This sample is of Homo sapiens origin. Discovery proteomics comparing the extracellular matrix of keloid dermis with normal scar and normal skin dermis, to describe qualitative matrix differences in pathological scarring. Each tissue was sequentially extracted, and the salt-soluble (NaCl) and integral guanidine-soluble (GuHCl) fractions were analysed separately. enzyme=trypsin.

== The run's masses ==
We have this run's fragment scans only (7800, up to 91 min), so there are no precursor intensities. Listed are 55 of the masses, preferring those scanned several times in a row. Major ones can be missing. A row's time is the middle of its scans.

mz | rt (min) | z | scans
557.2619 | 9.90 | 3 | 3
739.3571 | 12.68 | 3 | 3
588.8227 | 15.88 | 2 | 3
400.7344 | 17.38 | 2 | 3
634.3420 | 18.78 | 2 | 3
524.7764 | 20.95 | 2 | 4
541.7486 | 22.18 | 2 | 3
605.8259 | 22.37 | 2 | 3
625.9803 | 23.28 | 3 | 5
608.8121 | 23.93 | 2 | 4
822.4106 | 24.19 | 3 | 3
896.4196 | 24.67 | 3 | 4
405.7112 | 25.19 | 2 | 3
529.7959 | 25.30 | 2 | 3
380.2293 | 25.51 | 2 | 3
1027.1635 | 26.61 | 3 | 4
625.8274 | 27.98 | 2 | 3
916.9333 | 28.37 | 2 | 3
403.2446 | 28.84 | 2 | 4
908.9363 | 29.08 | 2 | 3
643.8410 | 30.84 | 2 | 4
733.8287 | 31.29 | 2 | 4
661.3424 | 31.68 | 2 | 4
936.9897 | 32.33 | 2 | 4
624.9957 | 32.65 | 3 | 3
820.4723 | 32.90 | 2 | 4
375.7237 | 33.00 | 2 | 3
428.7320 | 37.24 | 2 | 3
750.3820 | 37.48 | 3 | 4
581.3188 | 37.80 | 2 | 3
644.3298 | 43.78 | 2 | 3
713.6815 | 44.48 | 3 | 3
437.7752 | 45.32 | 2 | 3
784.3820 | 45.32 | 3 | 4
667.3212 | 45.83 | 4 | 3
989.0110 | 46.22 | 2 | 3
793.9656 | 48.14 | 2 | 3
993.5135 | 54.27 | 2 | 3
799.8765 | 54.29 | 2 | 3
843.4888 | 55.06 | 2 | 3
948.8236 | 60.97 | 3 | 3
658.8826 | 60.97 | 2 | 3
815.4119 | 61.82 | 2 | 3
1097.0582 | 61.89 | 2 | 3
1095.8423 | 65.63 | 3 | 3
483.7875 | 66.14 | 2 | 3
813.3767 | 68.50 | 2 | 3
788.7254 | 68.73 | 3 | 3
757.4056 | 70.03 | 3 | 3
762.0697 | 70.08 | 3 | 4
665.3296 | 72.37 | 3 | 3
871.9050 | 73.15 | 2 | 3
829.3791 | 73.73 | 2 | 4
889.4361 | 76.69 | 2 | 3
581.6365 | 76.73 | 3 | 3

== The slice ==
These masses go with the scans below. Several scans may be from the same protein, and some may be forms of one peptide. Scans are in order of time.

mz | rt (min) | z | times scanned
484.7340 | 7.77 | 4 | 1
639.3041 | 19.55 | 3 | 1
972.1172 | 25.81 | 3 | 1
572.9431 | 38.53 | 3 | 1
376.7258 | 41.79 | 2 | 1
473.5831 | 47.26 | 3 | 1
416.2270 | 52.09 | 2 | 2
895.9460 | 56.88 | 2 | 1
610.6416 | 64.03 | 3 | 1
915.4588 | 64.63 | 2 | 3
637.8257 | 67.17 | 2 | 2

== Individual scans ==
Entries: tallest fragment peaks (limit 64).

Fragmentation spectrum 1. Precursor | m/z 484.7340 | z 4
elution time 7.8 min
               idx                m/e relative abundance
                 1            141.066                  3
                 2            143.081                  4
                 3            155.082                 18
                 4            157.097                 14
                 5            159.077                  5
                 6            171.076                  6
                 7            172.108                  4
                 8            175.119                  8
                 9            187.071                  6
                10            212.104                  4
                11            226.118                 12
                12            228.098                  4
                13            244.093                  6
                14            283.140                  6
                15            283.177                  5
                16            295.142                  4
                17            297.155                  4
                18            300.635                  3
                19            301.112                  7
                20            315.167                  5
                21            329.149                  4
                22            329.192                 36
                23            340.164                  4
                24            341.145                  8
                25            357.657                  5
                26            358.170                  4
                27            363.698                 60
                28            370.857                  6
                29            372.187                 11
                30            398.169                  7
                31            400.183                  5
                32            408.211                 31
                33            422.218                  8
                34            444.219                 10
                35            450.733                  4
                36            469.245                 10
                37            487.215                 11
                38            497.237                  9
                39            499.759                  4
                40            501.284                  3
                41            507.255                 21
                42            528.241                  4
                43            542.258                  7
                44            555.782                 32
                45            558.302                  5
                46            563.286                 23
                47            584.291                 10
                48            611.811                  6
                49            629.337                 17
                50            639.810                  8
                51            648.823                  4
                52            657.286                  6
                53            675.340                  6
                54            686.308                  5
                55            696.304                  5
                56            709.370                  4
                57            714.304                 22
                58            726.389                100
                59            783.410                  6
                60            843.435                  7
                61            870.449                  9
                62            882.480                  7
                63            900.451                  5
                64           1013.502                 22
Proposed sequence: GDKGEP[Oxidation]GGPGADGVPGKDGPR 90%
From: Collagen alpha-1(III) chain (COL3A1, P02461)
Assignments:
175.119 → y1
329.192 → y3
444.219 → y4
629.337 → y6
726.389 → y7
363.698 → y7++
882.480 → y9
563.286 → y12++
611.811 → y13++
408.211 → y13+++
358.170 → b4
487.215 → b5
300.635 → b6++
657.286 → b7
329.149 → b7++
714.304 → b8
357.657 → b8++
709.370 → y7-NH3
283.140 → b3-H2O
340.164 → b4-H2O
341.145 → b4-NH3
171.076 → b4-NH3++
686.308 → a8
155.082 → int(GP)
157.097 → int(GV)
159.077 → int(GE-CO)
187.071 → int(GE)
212.104 → int(GGP)
226.118 → int(PGA)
228.098 → int(P[Oxidation]GG)
244.093 → int(GAD)
283.177 → int(PGK)
297.155 → int(KGE-H2O)
301.112 → int(GADG)
315.167 → int(KGE)
398.169 → int(PGADG)
497.237 → int(PGADGV)

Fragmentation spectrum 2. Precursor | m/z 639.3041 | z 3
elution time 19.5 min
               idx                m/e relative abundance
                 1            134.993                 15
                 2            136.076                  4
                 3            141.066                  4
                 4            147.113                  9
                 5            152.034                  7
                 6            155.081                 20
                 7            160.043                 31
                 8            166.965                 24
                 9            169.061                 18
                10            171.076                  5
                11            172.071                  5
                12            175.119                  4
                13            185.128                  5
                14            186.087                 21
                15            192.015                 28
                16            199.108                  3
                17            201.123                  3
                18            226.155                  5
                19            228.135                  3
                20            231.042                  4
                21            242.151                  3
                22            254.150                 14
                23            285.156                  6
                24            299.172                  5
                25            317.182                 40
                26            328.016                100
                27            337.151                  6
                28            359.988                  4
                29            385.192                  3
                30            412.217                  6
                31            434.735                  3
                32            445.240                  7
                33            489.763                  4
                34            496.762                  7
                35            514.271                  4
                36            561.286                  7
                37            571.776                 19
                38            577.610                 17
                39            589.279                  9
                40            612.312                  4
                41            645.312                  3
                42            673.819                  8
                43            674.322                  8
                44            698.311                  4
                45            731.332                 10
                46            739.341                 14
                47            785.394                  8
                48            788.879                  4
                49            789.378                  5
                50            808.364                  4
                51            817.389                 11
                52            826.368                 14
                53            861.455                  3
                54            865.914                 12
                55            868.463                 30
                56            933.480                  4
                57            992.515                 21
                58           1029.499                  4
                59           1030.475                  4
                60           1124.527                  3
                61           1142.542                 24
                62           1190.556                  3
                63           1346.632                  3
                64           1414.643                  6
Proposed sequence: GQPGVMGFP[Oxidation]GP[Oxidation]KGNDGAP[Oxidation]GK 75%
From: Collagen alpha-1(III) chain (COL3A1, P02461), if the peptide is right
Assignments:
147.113 → y1
317.182 → y3
445.240 → y5
731.332 → y8
1029.499 → y11
1142.542 → y12
571.776 → y12++
645.312 → y13++
1346.632 → y14
673.819 → y14++
739.341 → y15++
788.879 → y16++
817.389 → y17++
865.914 → y18++
577.610 → y18+++
186.087 → b2
299.172 → y3-H2O
1124.527 → y12-H2O
169.061 → b2-NH3
254.150 → int(PGV)
385.192 → int(PGVM)
412.217 → int(P[Oxidation]GP[Oxidation]K)
589.279 → int(PGVMGF)
674.322 → y14++ iso1
789.378 → y16++ iso1

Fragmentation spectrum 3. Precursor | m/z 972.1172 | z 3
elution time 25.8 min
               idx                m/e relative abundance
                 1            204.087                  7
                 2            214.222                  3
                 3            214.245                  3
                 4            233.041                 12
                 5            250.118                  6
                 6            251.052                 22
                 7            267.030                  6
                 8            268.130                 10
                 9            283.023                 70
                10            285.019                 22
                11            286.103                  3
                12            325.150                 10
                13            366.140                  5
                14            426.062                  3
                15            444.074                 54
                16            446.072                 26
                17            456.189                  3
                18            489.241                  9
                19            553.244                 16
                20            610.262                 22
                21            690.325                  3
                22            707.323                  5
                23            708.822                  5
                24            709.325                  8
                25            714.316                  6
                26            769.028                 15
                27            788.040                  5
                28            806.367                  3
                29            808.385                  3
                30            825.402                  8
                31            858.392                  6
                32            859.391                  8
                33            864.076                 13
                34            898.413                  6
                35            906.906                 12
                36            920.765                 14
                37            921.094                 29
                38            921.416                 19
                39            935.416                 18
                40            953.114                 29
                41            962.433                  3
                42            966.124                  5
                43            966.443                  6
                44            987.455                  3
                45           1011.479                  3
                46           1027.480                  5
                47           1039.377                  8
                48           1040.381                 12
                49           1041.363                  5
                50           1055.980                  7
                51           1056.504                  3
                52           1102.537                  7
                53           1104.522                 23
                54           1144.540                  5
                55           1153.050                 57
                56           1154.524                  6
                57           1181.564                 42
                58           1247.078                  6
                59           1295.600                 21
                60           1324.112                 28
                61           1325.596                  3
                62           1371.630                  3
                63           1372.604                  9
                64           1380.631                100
Proposed sequence: not identified

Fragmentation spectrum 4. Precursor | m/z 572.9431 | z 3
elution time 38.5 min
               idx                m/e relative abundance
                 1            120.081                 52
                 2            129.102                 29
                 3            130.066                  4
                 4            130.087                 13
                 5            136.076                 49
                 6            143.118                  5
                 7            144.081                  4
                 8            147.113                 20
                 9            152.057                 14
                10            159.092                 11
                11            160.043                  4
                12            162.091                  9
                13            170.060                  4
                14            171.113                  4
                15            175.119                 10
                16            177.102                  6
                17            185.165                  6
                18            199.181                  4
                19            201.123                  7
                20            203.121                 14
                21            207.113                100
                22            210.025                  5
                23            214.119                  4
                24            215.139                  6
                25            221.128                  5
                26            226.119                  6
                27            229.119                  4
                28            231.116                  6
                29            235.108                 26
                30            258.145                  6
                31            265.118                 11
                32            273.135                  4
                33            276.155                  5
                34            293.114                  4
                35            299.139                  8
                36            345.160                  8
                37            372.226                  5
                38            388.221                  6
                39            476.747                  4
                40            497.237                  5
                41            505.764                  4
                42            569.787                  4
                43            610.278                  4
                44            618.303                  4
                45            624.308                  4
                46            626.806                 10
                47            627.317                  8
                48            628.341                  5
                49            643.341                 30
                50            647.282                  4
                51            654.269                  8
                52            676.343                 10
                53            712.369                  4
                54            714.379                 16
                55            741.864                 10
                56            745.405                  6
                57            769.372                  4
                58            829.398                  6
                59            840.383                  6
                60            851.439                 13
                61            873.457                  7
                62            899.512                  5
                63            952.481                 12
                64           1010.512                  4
Proposed sequence: SFMVNWTHAPGNVEK 99%
From: Collagen alpha-1(XIV) chain (COL14A1, Q05707)
Assignments:
147.113 → y1
276.155 → y2
643.341 → y6
714.379 → y7
851.439 → y8
952.481 → y9
476.747 → y9++
569.787 → y10++
626.806 → y11++
676.343 → y12++
741.864 → y13++
235.108 → b2
129.102 → y1-H2O
130.087 → y1-NH3
258.145 → y2-H2O
207.113 → a2
201.123 → int(VE-CO)
203.121 → int(MV-CO)
214.119 → int(VN)
226.119 → int(APG)
229.119 → int(VE)
231.116 → int(MV)
345.160 → int(MVN)
497.237 → int(PGNVE)
120.081 → immonium F
159.092 → immonium W

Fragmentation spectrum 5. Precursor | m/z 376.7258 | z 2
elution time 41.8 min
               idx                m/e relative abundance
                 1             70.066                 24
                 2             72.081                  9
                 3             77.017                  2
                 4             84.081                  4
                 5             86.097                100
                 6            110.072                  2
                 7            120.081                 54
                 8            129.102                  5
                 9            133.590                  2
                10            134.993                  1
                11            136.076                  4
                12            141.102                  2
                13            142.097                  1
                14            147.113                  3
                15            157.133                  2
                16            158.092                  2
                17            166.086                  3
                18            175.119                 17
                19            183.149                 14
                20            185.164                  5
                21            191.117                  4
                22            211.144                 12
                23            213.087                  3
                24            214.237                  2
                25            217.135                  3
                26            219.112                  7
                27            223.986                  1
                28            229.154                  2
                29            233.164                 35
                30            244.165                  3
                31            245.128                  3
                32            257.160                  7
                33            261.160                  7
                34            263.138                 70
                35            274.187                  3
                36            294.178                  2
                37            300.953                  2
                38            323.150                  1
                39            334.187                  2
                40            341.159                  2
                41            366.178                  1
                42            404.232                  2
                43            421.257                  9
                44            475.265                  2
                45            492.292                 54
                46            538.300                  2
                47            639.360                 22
Proposed sequence: IVAAHNK 70%
From: Small ribosomal subunit protein bS16m (MRPS16, Q9Y3D3), if the peptide is right
Assignments:
147.113 → y1
261.160 → y2
639.360 → y6
492.292 → b5
129.102 → y1-H2O
185.164 → a2
72.081 → immonium V
84.081 → immonium K-NH3
86.097 → immonium L/I
110.072 → immonium H

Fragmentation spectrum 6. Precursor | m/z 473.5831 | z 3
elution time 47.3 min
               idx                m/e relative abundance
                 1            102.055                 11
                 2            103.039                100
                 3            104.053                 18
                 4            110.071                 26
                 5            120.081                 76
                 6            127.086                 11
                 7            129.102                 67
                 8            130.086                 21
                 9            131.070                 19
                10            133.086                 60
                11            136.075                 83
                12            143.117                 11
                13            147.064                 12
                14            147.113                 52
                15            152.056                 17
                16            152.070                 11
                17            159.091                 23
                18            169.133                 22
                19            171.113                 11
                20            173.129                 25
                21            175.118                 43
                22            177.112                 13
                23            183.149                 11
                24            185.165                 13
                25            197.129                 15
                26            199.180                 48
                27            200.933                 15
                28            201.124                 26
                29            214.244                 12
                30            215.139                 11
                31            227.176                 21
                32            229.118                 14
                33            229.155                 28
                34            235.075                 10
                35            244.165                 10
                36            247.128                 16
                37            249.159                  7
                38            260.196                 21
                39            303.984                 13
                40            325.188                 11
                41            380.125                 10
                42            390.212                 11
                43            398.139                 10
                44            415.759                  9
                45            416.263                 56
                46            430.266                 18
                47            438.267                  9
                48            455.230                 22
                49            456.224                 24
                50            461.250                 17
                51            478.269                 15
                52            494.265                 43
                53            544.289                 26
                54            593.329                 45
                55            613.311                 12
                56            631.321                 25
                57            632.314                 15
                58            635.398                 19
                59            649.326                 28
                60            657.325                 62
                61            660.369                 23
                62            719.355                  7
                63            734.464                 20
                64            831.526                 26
Proposed sequence: KNFATSLYSM[Oxidation]IK 99%
From: Annexin A5 (ANXA5, P08758)
Assignments:
147.113 → y1
260.196 → y2
494.265 → y4
657.325 → y5
390.212 → b3
461.250 → b4
649.326 → b6
129.102 → y1-H2O
130.086 → y1-NH3
430.266 → y4-CH4SO
593.329 → y5-CH4SO
544.289 → b5-H2O
631.321 → b6-H2O
380.125 → int(YSM[Oxidation]-H2O)
398.139 → int(YSM[Oxidation])
104.053 → immonium M
120.081 → immonium F
136.075 → immonium Y

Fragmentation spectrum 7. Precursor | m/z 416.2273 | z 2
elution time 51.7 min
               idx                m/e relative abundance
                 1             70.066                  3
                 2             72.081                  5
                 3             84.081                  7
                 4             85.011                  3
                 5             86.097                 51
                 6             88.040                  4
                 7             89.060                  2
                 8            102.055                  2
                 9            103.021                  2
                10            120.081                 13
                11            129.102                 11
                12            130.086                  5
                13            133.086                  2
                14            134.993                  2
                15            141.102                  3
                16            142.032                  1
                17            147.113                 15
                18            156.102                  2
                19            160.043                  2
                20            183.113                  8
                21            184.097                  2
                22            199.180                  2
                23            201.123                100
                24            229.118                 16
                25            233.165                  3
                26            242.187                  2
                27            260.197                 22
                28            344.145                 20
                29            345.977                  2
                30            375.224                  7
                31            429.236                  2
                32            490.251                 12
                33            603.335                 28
Proposed sequence: DLIDDLK 50%; or DLLDDLK 50%
From: Annexin A5 (ANXA5, P08758) (or a close relative)
Assignments, assuming the first:
147.113 → y1
260.197 → y2
375.224 → y3
490.251 → y4
603.335 → y5
229.118 → b2
129.102 → y1-H2O
130.086 → y1-NH3
242.187 → y2-H2O
88.040 → a1
201.123 → a2
344.145 → int(IDD)
84.081 → immonium K-NH3
86.097 → immonium L/I

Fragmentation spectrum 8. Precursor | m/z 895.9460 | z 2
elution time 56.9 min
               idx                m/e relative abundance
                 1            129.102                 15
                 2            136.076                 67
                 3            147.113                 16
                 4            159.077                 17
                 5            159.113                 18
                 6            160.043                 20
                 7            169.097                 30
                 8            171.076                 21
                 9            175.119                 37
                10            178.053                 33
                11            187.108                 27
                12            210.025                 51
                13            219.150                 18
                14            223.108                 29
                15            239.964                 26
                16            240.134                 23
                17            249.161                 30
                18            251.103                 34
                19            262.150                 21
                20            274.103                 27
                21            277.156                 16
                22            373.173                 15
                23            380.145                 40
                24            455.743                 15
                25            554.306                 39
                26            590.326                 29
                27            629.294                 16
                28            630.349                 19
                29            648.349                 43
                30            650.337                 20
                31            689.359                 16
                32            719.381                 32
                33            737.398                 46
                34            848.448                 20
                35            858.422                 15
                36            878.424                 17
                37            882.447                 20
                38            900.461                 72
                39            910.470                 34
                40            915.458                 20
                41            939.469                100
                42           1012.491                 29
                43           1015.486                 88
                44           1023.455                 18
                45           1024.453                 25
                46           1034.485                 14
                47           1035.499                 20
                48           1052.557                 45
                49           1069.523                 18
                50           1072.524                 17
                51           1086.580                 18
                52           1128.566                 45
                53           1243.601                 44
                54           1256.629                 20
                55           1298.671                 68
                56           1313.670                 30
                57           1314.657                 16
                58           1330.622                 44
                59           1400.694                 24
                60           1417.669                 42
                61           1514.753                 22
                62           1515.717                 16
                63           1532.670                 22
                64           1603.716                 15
Proposed sequence: YLNSGGFIGYAPYVNR 99%
From: Procollagen-lysine,2-oxoglutarate 5-dioxygenase 2 (PLOD2, O00469)
Assignments:
175.119 → y1
648.349 → y5
719.381 → y6
882.447 → y7
939.469 → y8
1052.557 → y9
1256.629 → y11
1313.670 → y12
1400.694 → y13
1514.753 → y14
277.156 → b2
1072.524 → b10
249.161 → a2
136.076 → immonium Y

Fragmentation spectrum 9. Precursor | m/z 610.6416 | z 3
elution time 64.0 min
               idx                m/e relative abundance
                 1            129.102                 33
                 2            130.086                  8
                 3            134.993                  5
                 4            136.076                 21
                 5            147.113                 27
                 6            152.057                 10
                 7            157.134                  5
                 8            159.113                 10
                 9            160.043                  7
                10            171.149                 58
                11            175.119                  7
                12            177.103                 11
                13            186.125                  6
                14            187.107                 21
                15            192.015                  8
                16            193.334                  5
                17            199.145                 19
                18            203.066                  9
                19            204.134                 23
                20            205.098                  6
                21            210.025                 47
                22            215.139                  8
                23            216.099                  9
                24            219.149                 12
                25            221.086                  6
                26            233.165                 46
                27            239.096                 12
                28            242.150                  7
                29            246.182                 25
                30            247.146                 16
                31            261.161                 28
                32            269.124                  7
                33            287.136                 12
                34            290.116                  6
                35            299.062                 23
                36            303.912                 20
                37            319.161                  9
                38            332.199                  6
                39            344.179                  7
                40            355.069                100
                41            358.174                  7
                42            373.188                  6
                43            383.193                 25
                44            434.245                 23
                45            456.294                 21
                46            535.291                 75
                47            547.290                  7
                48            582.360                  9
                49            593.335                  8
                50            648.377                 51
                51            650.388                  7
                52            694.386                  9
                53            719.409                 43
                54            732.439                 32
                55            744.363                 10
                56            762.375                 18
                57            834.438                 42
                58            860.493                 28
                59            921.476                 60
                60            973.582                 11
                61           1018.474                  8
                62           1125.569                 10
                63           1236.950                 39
Proposed sequence: IFASQASGFSDALTGMVK 99%
From: Collagen alpha-1(XIV) chain (COL14A1, Q05707)
Assignments:
147.113 → y1
246.182 → y2
434.245 → y4
535.291 → y5
648.377 → y6
719.409 → y7
834.438 → y8
921.476 → y9
1125.569 → y11
261.161 → b2
332.199 → b3
547.290 → b5
762.375 → b8
129.102 → y1-H2O
130.086 → y1-NH3
744.363 → b8-H2O
233.165 → a2
216.099 → int(ASG)
269.124 → int(ASQ-H2O)
287.136 → int(ASQ)
290.116 → int(TGM)
358.174 → int(ASQA)

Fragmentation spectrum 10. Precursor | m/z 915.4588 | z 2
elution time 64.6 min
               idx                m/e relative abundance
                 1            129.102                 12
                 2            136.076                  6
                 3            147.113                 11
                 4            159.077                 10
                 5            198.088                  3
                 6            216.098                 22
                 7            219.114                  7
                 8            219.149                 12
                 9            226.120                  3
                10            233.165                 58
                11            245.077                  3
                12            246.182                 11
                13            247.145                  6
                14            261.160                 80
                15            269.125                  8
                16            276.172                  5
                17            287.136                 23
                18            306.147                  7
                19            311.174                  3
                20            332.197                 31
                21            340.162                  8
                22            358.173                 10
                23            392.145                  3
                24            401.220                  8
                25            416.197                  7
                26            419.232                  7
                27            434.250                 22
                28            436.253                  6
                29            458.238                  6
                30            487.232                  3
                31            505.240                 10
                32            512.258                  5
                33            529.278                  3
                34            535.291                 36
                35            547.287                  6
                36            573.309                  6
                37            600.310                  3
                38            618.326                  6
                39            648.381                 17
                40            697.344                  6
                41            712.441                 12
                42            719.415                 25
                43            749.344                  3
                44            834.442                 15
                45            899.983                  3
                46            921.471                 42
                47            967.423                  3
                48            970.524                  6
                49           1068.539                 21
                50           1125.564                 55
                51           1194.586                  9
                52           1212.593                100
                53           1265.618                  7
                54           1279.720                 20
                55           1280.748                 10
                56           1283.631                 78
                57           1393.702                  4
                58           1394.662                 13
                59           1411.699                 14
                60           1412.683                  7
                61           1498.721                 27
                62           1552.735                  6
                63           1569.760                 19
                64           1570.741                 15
Same neutral mass as scan 9, at another charge. Recurring here: that scan's y1, y2, y5, y6, y7, y8, y9 and y11.
Proposed sequence: IFASQASGFSDALTGMVK 99%
From: Collagen alpha-1(XIV) chain (COL14A1, Q05707)
Assignments:
147.113 → y1
246.182 → y2
535.291 → y5
648.381 → y6
719.415 → y7
834.442 → y8
921.471 → y9
1068.539 → y10
1125.564 → y11
1212.593 → y12
1283.631 → y13
1411.699 → y14
1498.721 → y15
1569.760 → y16
261.160 → b2
332.197 → b3
419.232 → b4
547.287 → b5
618.326 → b6
129.102 → y1-H2O
1194.586 → y12-H2O
1265.618 → y13-H2O
1394.662 → y14-NH3
697.344 → y14-H2O++
1552.735 → y16-NH3
401.220 → b4-H2O
529.278 → b5-H2O
600.310 → b6-H2O
233.165 → a2
159.077 → int(AS)
198.088 → int(SQ-H2O)
216.098 → int(SQ)
219.114 → int(FA)
269.125 → int(ASQ-H2O)
287.136 → int(ASQ)
306.147 → int(FAS)
358.173 → int(ASQA)

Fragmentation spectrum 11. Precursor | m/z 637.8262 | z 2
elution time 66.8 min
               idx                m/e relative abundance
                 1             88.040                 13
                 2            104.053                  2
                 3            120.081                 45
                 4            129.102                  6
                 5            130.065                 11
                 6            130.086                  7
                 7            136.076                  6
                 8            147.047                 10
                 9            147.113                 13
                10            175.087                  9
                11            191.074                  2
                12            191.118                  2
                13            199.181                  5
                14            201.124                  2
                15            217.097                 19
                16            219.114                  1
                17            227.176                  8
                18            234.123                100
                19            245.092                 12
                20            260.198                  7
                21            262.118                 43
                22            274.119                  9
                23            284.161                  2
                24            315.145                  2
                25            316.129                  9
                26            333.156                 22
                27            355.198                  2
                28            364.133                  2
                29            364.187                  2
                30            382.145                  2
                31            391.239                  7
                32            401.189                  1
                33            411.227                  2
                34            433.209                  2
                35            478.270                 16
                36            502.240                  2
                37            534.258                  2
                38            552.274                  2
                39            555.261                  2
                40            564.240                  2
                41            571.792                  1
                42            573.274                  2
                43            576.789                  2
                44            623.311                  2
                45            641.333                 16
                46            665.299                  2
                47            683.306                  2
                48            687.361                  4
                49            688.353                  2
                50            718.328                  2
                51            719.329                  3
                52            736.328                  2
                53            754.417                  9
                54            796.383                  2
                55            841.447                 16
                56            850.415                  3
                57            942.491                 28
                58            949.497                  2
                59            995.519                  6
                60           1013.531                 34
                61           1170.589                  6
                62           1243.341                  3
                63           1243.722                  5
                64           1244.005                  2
Proposed sequence: NFATSLYSMIK 99%
From: Annexin A5 (ANXA5, P08758)
Assignments:
147.113 → y1
260.198 → y2
391.239 → y3
478.270 → y4
641.333 → y5
754.417 → y6
841.447 → y7
942.491 → y8
1013.531 → y9
262.118 → b2
333.156 → b3
129.102 → y1-H2O
130.086 → y1-NH3
995.519 → y9-H2O
245.092 → b2-NH3
315.145 → b3-H2O
316.129 → b3-NH3
234.123 → a2
191.118 → int(FA-CO)
201.124 → int(SL)
219.114 → int(FA)
364.133 → int(YSM-H2O)
364.187 → int(SLY)
382.145 → int(YSM)
104.053 → immonium M
120.081 → immonium F
136.076 → immonium Y

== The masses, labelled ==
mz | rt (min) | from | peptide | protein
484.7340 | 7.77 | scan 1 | GDKGEP[Oxidation]GGPGADGVPGKDGPR | COL3A1
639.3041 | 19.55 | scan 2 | GQPGVMGFP[Oxidation]GP[Oxidation]KGNDGAP[Oxidation]GK (uncertain) | COL3A1, if the peptide is right
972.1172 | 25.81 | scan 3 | unassigned | -
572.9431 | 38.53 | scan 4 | SFMVNWTHAPGNVEK | COL14A1
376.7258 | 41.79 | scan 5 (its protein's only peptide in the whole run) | IVAAHNK (uncertain) | MRPS16, if the peptide is right (rests on one peptide)
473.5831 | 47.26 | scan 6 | KNFATSLYSM[Oxidation]IK | ANXA5
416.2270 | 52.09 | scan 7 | DLIDDLK (I or L uncertain) | ANXA5 (or a close relative)
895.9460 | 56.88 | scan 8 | YLNSGGFIGYAPYVNR | PLOD2
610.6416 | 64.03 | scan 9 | IFASQASGFSDALTGMVK | COL14A1
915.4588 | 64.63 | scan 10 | IFASQASGFSDALTGMVK | COL14A1
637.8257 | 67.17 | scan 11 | NFATSLYSMIK | ANXA5

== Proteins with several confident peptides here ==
- Scans 4, 9 and 10: 2 peptides of Collagen alpha-1(XIV) chain (COL14A1, Q05707). These scans cover residues 368-382 and 899-916 of its 1796 residues.
- Scans 6, 7 and 11: 3 peptides of Annexin A5 (ANXA5, P08758). These scans cover residues 64-70 and 290-301 of its 320 residues. 1 of the peptides could also come from a close relative.